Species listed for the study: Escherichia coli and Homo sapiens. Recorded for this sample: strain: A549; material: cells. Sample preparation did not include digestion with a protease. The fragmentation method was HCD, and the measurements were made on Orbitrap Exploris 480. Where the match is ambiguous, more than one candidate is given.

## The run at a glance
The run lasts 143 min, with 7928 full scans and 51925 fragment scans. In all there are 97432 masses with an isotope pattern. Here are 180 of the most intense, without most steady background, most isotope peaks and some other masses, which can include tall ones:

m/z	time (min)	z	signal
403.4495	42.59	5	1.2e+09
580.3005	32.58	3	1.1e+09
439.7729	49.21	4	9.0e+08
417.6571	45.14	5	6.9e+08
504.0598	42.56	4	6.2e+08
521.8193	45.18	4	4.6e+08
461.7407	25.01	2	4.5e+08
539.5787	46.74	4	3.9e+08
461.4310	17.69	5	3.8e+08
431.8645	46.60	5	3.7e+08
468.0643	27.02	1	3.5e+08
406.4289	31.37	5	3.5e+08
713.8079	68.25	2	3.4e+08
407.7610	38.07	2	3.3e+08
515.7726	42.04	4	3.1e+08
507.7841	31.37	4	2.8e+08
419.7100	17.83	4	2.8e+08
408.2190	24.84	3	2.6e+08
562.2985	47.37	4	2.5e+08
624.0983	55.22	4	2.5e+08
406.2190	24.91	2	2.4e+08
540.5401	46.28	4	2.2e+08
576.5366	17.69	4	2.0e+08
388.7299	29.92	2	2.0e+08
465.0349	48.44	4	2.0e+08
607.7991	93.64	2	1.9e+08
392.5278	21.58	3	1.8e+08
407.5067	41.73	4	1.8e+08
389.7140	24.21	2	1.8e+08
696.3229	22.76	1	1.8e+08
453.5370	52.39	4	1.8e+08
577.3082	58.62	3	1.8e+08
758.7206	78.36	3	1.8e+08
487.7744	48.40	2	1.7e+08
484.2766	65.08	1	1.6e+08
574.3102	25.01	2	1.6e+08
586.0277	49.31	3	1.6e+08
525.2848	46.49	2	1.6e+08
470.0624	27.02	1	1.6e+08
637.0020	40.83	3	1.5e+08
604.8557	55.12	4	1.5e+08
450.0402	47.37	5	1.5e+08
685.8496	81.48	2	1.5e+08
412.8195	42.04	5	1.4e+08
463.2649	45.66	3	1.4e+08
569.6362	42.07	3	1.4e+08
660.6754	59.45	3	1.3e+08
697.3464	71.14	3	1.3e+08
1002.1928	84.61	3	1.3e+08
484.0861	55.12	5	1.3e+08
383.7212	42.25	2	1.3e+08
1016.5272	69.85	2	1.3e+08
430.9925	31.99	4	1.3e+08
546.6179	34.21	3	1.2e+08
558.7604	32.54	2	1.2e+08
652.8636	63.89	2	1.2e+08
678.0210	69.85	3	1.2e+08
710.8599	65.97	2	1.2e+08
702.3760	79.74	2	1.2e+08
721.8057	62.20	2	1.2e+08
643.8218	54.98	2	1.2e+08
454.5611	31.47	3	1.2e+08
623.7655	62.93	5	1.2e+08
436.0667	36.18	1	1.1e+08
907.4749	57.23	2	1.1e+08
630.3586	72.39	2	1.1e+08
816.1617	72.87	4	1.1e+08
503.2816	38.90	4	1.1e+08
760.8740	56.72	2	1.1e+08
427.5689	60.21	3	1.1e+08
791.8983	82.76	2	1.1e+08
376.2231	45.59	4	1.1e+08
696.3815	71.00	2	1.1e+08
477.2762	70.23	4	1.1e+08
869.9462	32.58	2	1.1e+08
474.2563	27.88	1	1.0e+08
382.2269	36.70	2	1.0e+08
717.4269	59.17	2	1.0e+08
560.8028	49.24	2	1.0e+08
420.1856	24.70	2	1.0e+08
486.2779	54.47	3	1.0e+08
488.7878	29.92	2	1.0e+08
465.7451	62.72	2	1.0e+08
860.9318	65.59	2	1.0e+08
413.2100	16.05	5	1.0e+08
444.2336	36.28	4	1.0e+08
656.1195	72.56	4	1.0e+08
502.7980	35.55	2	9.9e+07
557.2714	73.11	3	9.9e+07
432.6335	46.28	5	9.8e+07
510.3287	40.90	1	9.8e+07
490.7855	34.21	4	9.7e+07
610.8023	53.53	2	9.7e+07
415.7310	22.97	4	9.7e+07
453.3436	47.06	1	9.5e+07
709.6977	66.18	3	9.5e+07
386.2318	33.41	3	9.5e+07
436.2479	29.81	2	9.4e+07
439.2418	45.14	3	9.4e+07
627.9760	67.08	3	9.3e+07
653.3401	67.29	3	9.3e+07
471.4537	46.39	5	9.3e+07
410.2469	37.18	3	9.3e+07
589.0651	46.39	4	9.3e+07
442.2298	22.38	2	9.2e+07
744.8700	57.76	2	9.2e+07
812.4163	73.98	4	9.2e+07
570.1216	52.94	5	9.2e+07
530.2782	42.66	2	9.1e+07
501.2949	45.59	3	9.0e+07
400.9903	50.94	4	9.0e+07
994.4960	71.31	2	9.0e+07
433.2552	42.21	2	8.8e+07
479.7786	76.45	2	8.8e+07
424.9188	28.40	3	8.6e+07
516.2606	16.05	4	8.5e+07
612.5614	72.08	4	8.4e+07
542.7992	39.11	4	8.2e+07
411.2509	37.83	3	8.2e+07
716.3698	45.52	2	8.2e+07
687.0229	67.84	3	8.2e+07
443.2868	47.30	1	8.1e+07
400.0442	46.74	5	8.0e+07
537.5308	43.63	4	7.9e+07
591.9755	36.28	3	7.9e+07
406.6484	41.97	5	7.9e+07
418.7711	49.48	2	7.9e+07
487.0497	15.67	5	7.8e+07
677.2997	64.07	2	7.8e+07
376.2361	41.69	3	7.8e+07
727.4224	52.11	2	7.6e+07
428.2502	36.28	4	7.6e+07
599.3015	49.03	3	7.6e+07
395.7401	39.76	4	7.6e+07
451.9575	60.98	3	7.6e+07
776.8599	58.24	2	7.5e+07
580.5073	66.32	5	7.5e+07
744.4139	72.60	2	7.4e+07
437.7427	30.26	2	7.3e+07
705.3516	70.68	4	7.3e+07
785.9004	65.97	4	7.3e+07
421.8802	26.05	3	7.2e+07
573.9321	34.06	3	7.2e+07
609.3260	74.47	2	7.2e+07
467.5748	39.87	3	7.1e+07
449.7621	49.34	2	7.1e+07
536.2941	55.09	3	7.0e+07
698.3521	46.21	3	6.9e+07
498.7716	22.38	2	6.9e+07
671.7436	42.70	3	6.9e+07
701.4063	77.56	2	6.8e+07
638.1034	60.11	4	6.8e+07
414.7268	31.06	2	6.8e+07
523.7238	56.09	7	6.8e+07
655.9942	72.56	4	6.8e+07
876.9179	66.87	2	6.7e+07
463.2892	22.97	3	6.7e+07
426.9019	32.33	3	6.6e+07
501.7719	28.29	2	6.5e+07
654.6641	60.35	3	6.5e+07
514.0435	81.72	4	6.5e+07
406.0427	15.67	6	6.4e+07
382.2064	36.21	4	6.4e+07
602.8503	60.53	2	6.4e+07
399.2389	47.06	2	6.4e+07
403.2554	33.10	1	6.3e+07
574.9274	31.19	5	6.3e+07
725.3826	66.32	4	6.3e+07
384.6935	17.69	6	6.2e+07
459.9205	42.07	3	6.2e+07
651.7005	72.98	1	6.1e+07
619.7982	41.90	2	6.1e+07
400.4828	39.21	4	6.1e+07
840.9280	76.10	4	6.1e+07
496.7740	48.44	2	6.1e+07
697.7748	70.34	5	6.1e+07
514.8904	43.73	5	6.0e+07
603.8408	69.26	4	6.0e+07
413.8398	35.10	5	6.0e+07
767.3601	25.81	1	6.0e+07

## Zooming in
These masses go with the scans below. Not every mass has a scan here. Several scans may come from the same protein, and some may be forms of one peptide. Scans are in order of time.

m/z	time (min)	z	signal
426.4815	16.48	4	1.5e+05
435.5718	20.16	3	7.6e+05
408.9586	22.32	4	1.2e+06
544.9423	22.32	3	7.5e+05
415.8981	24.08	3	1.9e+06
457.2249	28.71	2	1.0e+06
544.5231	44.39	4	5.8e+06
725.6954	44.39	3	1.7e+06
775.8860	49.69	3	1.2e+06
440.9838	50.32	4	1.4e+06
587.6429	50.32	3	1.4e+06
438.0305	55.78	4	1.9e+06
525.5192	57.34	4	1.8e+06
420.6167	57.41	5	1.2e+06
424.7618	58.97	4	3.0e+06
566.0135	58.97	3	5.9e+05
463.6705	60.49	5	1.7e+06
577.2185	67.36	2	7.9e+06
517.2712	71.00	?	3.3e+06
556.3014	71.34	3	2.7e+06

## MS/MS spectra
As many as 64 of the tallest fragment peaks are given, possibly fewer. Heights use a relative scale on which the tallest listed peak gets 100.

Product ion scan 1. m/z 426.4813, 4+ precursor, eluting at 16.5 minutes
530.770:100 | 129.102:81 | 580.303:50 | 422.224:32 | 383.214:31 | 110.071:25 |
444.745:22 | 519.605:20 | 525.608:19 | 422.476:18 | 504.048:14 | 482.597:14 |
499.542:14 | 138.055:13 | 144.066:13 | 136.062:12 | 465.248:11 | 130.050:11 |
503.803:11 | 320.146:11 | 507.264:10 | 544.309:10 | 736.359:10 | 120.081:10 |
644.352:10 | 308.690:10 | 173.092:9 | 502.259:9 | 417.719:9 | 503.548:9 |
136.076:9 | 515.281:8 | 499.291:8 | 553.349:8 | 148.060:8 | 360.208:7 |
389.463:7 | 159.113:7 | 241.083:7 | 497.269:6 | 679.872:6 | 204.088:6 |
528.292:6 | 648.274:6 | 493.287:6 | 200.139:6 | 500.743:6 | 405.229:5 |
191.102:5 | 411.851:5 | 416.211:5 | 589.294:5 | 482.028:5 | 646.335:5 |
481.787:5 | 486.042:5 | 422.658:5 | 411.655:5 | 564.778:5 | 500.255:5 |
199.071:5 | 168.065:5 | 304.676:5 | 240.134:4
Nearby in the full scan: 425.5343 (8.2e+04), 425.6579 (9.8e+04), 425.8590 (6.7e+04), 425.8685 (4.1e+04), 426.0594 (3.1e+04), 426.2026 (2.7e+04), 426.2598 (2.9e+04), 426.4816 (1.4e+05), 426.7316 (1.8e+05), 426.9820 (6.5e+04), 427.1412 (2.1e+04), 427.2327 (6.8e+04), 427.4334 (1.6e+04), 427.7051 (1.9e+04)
Possible sequences:
1. KESAKVGDQAQRRVM | 0.99
Source protein: Actin-related protein 3 (ACTR3, P61158)
Labelled peaks:
- y3, 405.229
- y7^2, 444.745
- y8^2, 502.259
- y9^2, 530.770
- y10^2, 580.303
- y11^2, 644.352
- y12^2, 679.872
- y13^3, 482.597
- y14^3, 525.608
- b3^2, 173.092
- b4, 416.211
- b5, 544.309
- b2-H2O, 240.134
- parent-NH3^4, 422.224
- parent-NH3^4 M+1, 422.476

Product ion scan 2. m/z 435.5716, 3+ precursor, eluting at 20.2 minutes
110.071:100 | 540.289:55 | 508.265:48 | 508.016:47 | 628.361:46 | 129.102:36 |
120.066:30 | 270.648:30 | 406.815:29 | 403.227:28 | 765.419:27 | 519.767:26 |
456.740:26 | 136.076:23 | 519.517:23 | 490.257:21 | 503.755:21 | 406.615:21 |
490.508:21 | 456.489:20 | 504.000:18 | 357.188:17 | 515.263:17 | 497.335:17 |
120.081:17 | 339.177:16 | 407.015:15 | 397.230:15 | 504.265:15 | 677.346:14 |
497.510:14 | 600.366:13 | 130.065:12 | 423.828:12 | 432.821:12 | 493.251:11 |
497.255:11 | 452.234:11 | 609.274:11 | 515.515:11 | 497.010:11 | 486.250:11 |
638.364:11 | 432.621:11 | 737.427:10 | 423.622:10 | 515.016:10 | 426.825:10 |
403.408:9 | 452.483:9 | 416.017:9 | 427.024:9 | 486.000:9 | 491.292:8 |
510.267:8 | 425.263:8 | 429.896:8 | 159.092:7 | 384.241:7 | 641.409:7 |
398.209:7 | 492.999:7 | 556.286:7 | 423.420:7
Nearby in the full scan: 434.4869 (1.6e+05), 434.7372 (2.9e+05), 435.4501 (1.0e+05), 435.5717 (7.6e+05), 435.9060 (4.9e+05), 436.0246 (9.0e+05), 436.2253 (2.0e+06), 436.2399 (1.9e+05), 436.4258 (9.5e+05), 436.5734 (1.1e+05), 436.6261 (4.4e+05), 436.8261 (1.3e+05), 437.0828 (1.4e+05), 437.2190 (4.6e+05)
Possible sequences:
1. NRLLMHHIRD | 0.90
Source protein: Dynamin-1-like protein (DNM1L, O00429)
Labelled peaks:
- y3, 403.227
- y4, 540.289
- y4^2, 270.648
- y5, 677.346
- y5^2, 339.177
- b3, 384.241
- b5, 628.361
- b6, 765.419
- y7-H2O^2, 452.234
- a5, 600.366
- a6, 737.427
- parent-NH3^3, 429.896
- imm H, 110.071

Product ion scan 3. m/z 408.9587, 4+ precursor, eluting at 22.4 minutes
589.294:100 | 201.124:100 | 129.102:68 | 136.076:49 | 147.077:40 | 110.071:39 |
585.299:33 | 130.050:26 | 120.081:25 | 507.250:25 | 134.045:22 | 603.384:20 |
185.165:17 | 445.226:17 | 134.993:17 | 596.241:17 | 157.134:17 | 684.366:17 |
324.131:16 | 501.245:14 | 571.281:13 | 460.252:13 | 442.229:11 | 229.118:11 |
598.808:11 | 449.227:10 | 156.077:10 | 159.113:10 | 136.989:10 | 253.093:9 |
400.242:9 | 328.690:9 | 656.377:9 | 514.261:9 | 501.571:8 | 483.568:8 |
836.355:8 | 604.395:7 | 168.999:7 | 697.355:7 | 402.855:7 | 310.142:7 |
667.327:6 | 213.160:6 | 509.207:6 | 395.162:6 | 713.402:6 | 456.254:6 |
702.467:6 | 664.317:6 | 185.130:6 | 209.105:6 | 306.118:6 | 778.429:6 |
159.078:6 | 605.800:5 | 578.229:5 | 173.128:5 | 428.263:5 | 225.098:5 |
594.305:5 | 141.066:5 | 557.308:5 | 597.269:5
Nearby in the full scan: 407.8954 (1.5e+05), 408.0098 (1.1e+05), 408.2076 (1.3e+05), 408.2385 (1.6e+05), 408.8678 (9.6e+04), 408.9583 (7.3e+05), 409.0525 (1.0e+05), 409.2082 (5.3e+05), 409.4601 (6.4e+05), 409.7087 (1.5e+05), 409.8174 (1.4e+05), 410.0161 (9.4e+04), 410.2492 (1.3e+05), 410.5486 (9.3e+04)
Possible sequences:
1. LADHANSPNKKFYQ | 0.99
Source protein: Trifunctional enzyme subunit alpha, mitochondrial (HADHA, P40939)
Labelled peaks:
- y1, 147.077
- y2, 310.142
- y4, 585.299
- y5, 713.402
- y10^2, 598.808
- y11^2, 667.327
- y11^3, 445.226
- y12^3, 483.568
- y13^3, 507.250
- b2, 185.130
- y1-NH3, 130.050
- a2, 157.134
- int(ADH), 324.131
- int(PNKKFY), 778.429
- imm H, 110.071
- imm F, 120.081
- imm Y, 136.076

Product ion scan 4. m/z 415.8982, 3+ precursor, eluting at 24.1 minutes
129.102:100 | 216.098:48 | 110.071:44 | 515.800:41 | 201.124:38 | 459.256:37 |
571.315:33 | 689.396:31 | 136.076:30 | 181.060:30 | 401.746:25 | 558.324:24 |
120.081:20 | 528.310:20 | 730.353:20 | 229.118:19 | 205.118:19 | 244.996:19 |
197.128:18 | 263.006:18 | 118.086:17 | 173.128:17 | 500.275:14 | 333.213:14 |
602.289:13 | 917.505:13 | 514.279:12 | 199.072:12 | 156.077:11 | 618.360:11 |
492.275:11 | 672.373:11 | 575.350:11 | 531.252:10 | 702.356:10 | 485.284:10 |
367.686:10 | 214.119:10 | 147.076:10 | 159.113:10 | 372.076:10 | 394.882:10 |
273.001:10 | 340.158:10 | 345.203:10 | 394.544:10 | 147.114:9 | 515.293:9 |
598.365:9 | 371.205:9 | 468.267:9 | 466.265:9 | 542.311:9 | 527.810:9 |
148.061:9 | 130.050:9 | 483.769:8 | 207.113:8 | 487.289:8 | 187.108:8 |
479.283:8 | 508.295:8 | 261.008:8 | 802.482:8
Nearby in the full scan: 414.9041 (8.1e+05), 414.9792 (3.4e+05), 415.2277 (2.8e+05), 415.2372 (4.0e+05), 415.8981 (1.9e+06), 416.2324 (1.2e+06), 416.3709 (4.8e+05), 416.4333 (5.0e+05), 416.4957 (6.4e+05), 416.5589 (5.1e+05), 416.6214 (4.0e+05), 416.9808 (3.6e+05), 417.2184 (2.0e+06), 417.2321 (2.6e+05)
Possible sequences:
1. SQLDINNKKSV | 0.99
Source protein: Dynamin-1-like protein (DNM1L, O00429)
Labelled peaks:
- y1, 118.086
- y2, 205.118
- y3, 333.213
- y5, 575.350
- y6, 689.396
- y6^2, 345.203
- y7, 802.482
- y7^2, 401.746
- y8, 917.505
- y8^2, 459.256
- y9^2, 515.800
- b2, 216.098
- y2-H2O, 187.108
- y5-NH3, 558.324
- y6-NH3, 672.373
- y10-NH3^2, 571.315
- b2-NH3, 199.072
- int(NNKK), 485.284

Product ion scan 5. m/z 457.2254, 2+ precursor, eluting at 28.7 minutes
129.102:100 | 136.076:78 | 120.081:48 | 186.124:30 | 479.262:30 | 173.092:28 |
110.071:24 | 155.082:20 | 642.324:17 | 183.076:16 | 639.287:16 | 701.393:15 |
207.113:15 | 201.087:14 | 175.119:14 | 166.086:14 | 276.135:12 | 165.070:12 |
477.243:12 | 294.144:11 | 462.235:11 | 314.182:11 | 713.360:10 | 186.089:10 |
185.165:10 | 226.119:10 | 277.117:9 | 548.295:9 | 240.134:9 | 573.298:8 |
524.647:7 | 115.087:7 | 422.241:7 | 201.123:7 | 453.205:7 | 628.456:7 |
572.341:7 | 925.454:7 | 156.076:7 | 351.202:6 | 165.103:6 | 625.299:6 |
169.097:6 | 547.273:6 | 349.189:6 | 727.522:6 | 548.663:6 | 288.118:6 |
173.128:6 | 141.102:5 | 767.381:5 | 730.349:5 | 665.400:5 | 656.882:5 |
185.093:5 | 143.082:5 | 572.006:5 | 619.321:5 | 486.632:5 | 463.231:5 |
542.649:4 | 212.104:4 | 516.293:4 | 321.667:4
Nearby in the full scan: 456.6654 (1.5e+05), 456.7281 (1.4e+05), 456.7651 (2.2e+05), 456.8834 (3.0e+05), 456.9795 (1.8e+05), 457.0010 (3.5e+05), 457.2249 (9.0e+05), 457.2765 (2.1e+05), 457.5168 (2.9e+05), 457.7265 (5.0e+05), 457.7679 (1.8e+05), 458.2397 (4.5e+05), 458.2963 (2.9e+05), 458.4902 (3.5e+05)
Possible sequences:
1. EAAYGKQF | 0.99
Source protein: Trifunctional enzyme subunit alpha, mitochondrial (HADHA, P40939)
Labelled peaks:
- y1, 166.086
- y2, 294.144
- y3, 422.241
- y4, 479.262
- y4^2, 240.134
- y5, 642.324
- y5^2, 321.667
- y6, 713.360
- b2, 201.087
- y2-H2O, 276.135
- y2-NH3, 277.117
- y4-NH3, 462.235
- y5-NH3, 625.299
- b2-H2O, 183.076
- b7-H2O, 730.349
- a2, 173.092
- int(GKQ), 314.182
- int(YGK), 349.189
- int(YGKQ), 477.243
- imm F, 120.081
- imm Y, 136.076

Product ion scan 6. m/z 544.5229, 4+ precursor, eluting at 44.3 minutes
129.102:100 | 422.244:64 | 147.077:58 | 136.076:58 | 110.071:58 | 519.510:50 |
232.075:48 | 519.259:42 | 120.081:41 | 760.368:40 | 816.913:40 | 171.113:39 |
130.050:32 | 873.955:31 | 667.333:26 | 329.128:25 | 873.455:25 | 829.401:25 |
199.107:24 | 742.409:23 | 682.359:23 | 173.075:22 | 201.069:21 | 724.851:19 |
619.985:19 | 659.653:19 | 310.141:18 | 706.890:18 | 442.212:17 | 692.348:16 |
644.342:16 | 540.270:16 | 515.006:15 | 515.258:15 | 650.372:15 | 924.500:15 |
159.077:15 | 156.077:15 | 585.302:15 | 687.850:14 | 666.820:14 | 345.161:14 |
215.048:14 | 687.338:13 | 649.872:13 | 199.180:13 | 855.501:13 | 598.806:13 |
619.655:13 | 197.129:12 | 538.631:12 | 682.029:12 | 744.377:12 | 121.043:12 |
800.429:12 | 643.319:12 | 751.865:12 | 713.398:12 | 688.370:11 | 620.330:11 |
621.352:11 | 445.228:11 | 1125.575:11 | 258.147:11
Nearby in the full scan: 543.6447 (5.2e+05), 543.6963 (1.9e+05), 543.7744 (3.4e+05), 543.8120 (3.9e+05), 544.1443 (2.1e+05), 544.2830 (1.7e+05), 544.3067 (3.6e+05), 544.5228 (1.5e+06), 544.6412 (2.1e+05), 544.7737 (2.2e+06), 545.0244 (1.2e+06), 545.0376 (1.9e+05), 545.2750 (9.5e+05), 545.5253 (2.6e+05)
Against scan 3, the neutral mass is about 542.26 Da heavier. Shared peaks include scan 3's y1, y2, y4, y5, y10^2, y11^2 and y11^3.
Possible sequences:
1. TPCQLLADHANSPNKKFYQ | 0.99
Source protein: Trifunctional enzyme subunit alpha, mitochondrial (HADHA, P40939)
Labelled peaks:
- y1, 147.077
- y2, 310.141
- y4, 585.302
- y5, 713.398
- y7, 924.500
- y9, 1125.575
- y10^2, 598.806
- y11^2, 667.333
- y11^3, 445.228
- y12^2, 724.851
- y13^2, 760.368
- y14^2, 816.913
- y15^2, 873.455
- y17^3, 659.653
- y18^4, 519.259
- b2, 199.107
- y1-NH3, 130.050
- y13-NH3^2, 751.865
- a2, 171.113
- parent-NH3^4, 540.270
- int(PC-CO), 173.075
- int(PC), 201.069
- int(CQ), 232.075
- int(PCQ), 329.128
- int(CQL), 345.161
- int(PCQL), 442.212
- imm H, 110.071
- imm F, 120.081
- imm Y, 136.076
- y18^4 M+1, 519.510
- y15^2 M+1, 873.955

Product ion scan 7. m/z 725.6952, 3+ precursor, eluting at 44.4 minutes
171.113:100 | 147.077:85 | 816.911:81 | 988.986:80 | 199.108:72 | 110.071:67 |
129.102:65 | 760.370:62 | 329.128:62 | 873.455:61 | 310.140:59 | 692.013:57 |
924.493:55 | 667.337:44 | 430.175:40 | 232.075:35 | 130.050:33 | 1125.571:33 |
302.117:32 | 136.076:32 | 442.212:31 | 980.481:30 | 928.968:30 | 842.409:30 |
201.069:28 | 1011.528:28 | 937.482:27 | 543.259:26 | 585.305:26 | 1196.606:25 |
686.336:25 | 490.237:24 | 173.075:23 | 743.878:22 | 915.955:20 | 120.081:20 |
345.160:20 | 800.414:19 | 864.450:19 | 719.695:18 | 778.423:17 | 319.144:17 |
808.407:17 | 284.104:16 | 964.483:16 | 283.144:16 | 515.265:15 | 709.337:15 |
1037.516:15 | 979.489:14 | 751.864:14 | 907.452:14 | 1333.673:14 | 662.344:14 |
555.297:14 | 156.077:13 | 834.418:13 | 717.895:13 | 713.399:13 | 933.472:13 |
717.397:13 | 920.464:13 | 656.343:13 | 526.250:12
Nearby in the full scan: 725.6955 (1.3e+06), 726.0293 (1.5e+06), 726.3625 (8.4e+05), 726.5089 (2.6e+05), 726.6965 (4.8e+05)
Same neutral mass as scan 6, at another charge and at about the same time. Recurring here: that scan's y4, y5, y7, y9, y11^2, y13^2, y14^2 and y15^2.
Possible sequences:
1. TPCQLLADHANSPNKKFYQ | 0.99
Source protein: Trifunctional enzyme subunit alpha, mitochondrial (HADHA, P40939)
Labelled peaks:
- y1, 147.077
- y2, 310.140
- y4, 585.305
- y5, 713.399
- y7, 924.493
- y8, 1011.528
- y9, 1125.571
- y10, 1196.606
- y11, 1333.673
- y11^2, 667.337
- y13^2, 760.370
- y14^2, 816.911
- y15^2, 873.455
- y16^2, 937.482
- y17^2, 988.986
- y18^2, 1037.516
- y18^3, 692.013
- b2, 199.108
- b3, 302.117
- b4, 430.175
- b5, 543.259
- b6, 656.343
- b8, 842.409
- b9^2, 490.237
- b17^2, 933.472
- y1-NH3, 130.050
- y15-H2O^2, 864.450
- y16-NH3^2, 928.968
- y17-NH3^2, 980.481
- b3-H2O, 284.104
- a2, 171.113
- a5, 515.265
- parent-H2O^3, 719.695
- int(PC-CO), 173.075
- int(PC), 201.069
- int(CQ), 232.075
- int(PCQ), 329.128
- int(CQL), 345.160
- int(PCQL), 442.212
- int(PCQLL), 555.297
- int(PNKKFY), 778.423
- imm H, 110.071
- imm F, 120.081
- imm Y, 136.076

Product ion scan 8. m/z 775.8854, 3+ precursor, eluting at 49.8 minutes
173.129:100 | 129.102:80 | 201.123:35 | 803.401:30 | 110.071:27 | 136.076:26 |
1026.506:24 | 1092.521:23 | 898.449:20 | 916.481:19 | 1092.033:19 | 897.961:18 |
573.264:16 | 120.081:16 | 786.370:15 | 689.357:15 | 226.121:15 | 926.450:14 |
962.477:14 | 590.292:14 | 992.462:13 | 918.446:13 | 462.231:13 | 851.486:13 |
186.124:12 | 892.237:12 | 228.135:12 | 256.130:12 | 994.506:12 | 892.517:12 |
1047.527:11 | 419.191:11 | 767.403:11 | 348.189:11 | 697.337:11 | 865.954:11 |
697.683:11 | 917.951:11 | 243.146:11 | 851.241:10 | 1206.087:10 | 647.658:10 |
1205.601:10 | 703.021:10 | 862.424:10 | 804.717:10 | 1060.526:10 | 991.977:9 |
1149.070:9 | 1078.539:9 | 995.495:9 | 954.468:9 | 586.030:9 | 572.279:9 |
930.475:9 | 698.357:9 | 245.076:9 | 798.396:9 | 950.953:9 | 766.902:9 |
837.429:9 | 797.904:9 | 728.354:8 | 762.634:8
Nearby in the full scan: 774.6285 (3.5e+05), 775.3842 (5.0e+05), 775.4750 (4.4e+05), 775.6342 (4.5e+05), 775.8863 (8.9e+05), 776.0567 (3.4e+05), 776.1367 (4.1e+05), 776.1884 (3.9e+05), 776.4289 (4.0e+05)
Possible sequences: no reliable match

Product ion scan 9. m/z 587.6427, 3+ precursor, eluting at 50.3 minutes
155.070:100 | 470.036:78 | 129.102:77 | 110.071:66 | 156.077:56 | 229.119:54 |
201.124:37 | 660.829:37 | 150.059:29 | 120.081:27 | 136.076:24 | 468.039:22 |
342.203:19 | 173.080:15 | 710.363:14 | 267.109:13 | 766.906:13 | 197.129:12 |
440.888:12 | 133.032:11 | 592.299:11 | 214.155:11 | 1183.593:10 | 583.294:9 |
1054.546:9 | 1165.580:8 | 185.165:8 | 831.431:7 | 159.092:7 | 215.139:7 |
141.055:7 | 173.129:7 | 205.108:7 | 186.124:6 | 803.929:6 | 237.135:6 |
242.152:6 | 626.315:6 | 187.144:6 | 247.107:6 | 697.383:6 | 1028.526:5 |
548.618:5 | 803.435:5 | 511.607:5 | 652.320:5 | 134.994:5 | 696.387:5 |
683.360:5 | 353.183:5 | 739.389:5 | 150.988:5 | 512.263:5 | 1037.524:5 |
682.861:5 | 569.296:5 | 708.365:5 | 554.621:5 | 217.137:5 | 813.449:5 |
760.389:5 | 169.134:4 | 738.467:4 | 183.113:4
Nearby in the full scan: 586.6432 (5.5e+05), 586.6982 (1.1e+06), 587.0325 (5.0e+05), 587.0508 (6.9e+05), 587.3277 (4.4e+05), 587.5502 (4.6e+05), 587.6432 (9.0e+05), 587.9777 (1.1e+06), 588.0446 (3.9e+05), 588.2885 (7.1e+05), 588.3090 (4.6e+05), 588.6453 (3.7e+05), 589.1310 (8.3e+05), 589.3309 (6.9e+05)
Possible sequences:
1. VELVHEEMQRIIQH | 0.99
Source protein: Dynamin-1-like protein (DNM1L, O00429)
Labelled peaks:
- y1, 156.077
- y8, 1054.546
- y9, 1183.593
- y9^2, 592.299
- y10^2, 660.829
- y11^2, 710.363
- y12^2, 766.906
- y12^3, 511.607
- y13^2, 831.431
- y13^3, 554.621
- b2, 229.119
- b3, 342.203
- b10^2, 626.315
- b11^2, 682.861
- y2-NH3, 267.109
- y8-NH3, 1037.524
- y9-H2O, 1165.580
- y9-H2O^2, 583.294
- y10-NH3^2, 652.320
- a2, 201.124
- int(IQ-CO), 214.155
- int(VH), 237.135
- int(IQ), 242.152
- imm H, 110.071
- b11^2 M+1, 683.360

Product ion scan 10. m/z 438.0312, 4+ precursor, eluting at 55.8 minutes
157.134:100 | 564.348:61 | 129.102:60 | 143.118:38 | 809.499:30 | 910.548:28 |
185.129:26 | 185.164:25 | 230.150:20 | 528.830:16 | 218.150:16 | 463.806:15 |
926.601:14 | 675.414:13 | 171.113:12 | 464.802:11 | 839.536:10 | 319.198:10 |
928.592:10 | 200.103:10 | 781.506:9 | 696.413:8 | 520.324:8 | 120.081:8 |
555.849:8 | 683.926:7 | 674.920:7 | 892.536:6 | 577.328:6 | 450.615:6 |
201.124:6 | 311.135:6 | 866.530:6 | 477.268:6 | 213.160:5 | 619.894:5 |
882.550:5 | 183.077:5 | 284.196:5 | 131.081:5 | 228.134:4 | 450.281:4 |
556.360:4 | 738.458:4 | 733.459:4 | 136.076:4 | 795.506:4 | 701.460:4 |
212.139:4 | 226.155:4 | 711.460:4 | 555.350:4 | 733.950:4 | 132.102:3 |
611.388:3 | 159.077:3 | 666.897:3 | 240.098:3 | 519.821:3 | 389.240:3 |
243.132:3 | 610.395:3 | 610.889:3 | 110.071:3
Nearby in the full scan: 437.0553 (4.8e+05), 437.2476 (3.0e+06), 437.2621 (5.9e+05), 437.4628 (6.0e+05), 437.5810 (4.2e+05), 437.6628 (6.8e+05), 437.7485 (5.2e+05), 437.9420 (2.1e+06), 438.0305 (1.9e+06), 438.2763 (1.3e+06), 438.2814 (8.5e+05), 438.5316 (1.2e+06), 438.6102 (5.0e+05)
Possible sequences:
1. GLLVQQALPKAKLKEI | 0.99
Source protein: Cytosolic 5'-nucleotidase 3A (NT5C3A, Q9H0P0)
Labelled peaks:
- y1, 132.102
- y3, 389.240
- y6, 701.460
- y8, 926.601
- y8^2, 463.806
- y11^2, 619.894
- y12^2, 683.926
- y13^2, 733.459
- b2, 171.113
- b3, 284.196
- b15^2, 809.499
- y2-H2O, 243.132
- y11-H2O^2, 610.889
- y11-NH3^2, 611.388
- y12-H2O^2, 674.920
- y12-NH3^2, 675.414
- a2, 143.118

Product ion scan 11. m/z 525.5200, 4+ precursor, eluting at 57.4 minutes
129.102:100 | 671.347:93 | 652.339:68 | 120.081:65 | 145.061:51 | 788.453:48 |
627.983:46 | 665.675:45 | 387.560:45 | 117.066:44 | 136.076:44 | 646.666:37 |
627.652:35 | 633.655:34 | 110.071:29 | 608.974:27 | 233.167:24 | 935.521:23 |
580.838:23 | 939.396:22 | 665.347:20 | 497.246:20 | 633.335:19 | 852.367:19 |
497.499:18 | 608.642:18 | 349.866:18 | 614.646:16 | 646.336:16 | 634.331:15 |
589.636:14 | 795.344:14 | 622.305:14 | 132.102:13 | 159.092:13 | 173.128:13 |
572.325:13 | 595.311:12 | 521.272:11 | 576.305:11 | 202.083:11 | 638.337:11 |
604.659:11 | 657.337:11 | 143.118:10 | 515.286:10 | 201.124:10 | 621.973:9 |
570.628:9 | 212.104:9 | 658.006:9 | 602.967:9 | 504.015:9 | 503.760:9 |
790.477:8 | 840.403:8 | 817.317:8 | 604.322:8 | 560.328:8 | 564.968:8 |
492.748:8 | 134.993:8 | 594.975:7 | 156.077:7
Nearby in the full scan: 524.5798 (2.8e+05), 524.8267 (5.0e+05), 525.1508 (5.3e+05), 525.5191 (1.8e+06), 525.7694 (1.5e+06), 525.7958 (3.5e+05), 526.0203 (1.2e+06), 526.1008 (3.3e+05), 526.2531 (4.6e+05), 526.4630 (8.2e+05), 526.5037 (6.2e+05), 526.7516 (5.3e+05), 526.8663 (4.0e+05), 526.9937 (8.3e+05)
Possible sequences:
1. SGGSTMFRDFGRRLQRDL | 0.90
Source protein: Actin-related protein 3 (ACTR3, P61158) (or a close relative)
Labelled peaks:
- y1, 132.102
- y9^2, 580.838
- y9^3, 387.560
- y14^3, 604.322
- y15^3, 633.335
- y16^3, 652.339
- y17^3, 671.347
- y17^4, 503.760
- b2, 145.061
- b3, 202.083
- b9, 939.396
- y9-NH3^2, 572.325
- b15-NH3^2, 840.403
- a2, 117.066
- imm F, 120.081
- y17^4 M+1, 504.015
- y14^3 M+1, 604.659

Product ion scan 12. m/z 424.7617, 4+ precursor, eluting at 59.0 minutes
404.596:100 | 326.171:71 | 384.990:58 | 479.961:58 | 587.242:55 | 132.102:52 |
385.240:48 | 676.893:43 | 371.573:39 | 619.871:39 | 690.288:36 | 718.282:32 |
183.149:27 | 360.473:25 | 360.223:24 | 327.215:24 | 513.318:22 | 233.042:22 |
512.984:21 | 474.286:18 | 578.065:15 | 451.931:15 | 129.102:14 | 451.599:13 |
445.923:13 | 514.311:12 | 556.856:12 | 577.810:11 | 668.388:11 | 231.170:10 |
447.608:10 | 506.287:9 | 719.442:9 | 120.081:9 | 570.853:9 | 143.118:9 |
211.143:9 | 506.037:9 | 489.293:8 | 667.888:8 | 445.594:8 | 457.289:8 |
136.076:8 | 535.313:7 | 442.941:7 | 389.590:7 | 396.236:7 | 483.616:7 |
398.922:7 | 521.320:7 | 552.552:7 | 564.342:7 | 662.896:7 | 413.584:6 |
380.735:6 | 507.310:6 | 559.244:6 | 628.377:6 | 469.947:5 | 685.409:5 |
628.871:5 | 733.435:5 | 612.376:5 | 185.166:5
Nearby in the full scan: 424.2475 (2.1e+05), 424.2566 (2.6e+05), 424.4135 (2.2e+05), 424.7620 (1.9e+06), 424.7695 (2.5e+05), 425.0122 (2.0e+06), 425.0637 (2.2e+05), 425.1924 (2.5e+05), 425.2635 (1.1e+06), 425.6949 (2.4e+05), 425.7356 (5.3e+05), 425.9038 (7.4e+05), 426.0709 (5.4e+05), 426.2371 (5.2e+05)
Possible sequences:
1. PIDVRRPLYKNIVL | 0.99
Source protein: Actin-related protein 3 (ACTR3, P61158)
Labelled peaks:
- y1, 132.102
- y2, 231.170
- b2, 211.143
- b3, 326.171
- b10^2, 619.871
- b10^3, 413.584
- b11^2, 676.893
- b11^3, 451.599
- b12^2, 733.435
- b12^3, 489.293
- b6-H2O^2, 360.223
- b11-H2O^2, 667.888
- a2, 183.149
- imm Y, 136.076
- b11^3 M+1, 451.931
- b11-H2O^2 M+1, 668.388

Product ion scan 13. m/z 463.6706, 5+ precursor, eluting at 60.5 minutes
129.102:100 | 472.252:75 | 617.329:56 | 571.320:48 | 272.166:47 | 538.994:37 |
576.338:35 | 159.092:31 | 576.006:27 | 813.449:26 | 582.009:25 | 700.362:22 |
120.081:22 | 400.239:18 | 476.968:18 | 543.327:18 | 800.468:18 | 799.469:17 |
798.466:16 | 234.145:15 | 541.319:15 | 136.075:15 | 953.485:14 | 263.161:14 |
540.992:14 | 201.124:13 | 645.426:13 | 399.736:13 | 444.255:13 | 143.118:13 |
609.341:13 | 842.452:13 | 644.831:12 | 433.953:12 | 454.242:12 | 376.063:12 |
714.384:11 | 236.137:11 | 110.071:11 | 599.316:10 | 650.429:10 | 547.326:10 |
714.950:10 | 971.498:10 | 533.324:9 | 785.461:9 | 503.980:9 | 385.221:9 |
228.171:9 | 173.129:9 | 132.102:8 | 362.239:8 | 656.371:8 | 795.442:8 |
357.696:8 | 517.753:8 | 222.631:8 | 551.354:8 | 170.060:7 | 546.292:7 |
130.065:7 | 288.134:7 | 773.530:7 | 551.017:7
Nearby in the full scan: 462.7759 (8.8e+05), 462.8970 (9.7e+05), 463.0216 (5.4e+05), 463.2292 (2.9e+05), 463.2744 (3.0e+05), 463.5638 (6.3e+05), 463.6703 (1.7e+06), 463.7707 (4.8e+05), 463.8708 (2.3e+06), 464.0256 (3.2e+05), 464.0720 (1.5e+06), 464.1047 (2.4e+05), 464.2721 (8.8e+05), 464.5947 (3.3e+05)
Possible sequences:
1. LRDSVEWEGRSLLKALVKKS | 0.99
Source protein: Elongator complex protein 5 (ELP5, Q8TE02)
Labelled peaks:
- y2, 234.145
- y3, 362.239
- y6, 645.426
- y7, 773.530
- y12^2, 650.429
- y12^3, 433.953
- y13^2, 714.950
- y13^3, 476.968
- y14^3, 538.994
- y15^3, 582.009
- b3, 385.221
- b4, 472.252
- b5, 571.320
- b6, 700.362
- y14-NH3^2, 799.469
- b4-H2O, 454.242
- a4, 444.255
- a5, 543.327
- imm W, 159.092

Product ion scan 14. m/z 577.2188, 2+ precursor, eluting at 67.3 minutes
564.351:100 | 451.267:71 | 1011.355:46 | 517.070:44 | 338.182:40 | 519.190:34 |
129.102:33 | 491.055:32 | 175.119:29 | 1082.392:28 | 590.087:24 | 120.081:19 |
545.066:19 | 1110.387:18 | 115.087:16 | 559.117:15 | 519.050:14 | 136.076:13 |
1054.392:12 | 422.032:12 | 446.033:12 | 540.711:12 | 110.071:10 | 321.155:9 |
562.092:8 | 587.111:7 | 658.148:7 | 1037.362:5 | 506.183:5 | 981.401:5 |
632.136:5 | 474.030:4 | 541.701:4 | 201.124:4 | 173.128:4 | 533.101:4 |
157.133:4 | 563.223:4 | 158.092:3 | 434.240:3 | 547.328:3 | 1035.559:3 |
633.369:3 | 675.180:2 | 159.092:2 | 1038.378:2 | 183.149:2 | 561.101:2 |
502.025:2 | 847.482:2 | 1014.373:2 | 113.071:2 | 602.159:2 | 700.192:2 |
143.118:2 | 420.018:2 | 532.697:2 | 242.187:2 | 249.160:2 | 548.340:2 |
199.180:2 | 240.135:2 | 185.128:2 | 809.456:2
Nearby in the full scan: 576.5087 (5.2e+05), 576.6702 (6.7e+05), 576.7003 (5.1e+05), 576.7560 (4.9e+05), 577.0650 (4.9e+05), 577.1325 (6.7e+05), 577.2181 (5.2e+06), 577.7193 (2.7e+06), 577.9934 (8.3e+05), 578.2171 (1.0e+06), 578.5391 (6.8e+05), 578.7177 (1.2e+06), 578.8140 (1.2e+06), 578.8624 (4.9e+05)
Possible sequences: no reliable match

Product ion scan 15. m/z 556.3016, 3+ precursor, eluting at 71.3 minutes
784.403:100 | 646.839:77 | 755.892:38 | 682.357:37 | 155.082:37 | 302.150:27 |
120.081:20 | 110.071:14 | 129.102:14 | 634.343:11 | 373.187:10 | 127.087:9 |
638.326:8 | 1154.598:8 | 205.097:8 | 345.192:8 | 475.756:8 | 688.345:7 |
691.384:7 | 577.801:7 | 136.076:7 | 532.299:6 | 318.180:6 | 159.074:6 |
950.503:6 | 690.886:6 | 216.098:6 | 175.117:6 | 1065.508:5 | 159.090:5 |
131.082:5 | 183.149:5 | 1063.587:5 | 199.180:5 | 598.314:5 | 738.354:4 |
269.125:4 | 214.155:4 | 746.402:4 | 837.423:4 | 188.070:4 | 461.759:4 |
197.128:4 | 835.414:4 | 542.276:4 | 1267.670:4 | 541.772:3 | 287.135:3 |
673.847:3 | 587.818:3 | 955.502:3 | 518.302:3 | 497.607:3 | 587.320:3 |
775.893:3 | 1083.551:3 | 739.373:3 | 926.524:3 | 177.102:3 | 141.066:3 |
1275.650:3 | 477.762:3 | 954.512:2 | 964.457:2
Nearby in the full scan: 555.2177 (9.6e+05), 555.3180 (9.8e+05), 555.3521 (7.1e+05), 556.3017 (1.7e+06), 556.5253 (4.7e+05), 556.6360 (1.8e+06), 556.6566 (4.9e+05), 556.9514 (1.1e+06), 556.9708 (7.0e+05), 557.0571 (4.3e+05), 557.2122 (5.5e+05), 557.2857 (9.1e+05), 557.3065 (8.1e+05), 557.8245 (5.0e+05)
Possible sequences:
1. ASQIIAEIRETHLW | 0.99
Source protein: Dynamin-1-like protein (DNM1L, O00429)
Labelled peaks:
- y1, 205.097
- y2, 318.180
- y7, 954.512
- y7^2, 477.762
- y8, 1083.551
- y8^2, 542.276
- y9, 1154.598
- y9^2, 577.801
- y10, 1267.670
- y10^2, 634.343
- y11^2, 690.886
- b2, 159.074
- b3, 287.135
- y12-NH3^2, 746.402
- b2-H2O, 141.066
- b3-H2O, 269.125
- b11-NH3^2, 598.314
- a2, 131.082
- imm H, 110.071
- imm W, 159.090
- y11^2 M+1, 691.384

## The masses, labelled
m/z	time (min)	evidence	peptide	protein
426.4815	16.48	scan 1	KESAKVGDQAQRRVM	ACTR3
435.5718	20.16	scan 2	NRLLMHHIRD	DNM1L
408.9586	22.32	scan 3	LADHANSPNKKFYQ	HADHA
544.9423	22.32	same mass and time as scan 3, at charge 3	LADHANSPNKKFYQ	HADHA
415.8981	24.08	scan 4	SQLDINNKKSV	DNM1L
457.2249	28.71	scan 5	EAAYGKQF	HADHA
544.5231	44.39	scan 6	TPCQLLADHANSPNKKFYQ	HADHA
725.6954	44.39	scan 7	TPCQLLADHANSPNKKFYQ	HADHA
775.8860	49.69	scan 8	no label	-
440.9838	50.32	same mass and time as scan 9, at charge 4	VELVHEEMQRIIQH	DNM1L
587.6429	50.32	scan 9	VELVHEEMQRIIQH	DNM1L
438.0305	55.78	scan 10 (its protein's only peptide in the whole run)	GLLVQQALPKAKLKEI	NT5C3A (rests on one peptide)
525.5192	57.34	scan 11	SGGSTMFRDFGRRLQRDL	ACTR3 (or a close relative)
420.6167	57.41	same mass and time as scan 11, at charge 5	SGGSTMFRDFGRRLQRDL	ACTR3 (or a close relative)
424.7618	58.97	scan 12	PIDVRRPLYKNIVL	ACTR3
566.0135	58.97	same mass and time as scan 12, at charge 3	PIDVRRPLYKNIVL	ACTR3
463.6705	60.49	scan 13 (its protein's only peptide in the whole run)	LRDSVEWEGRSLLKALVKKS	ELP5 (rests on one peptide)
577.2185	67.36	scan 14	no label	-
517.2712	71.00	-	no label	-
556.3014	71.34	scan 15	ASQIIAEIRETHLW	DNM1L

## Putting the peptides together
- Scans 1, 11 and 12: 3 peptides of Actin-related protein 3 (ACTR3, P61158). These scans cover residues 38-52 and 308-339 of its 418 residues. 1 of the peptides could also come from a close relative.
- Scans 2, 4, 9 and 15: 4 peptides of Dynamin-1-like protein (DNM1L, O00429). These scans cover residues 248-258, 290-299, 432-445 and 723-736 of its 736 residues.
- Scans 3, 5, 6 and 7: 3 peptides of Trifunctional enzyme subunit alpha, mitochondrial (HADHA, P40939). These scans cover residues 737-763 of its 763 residues.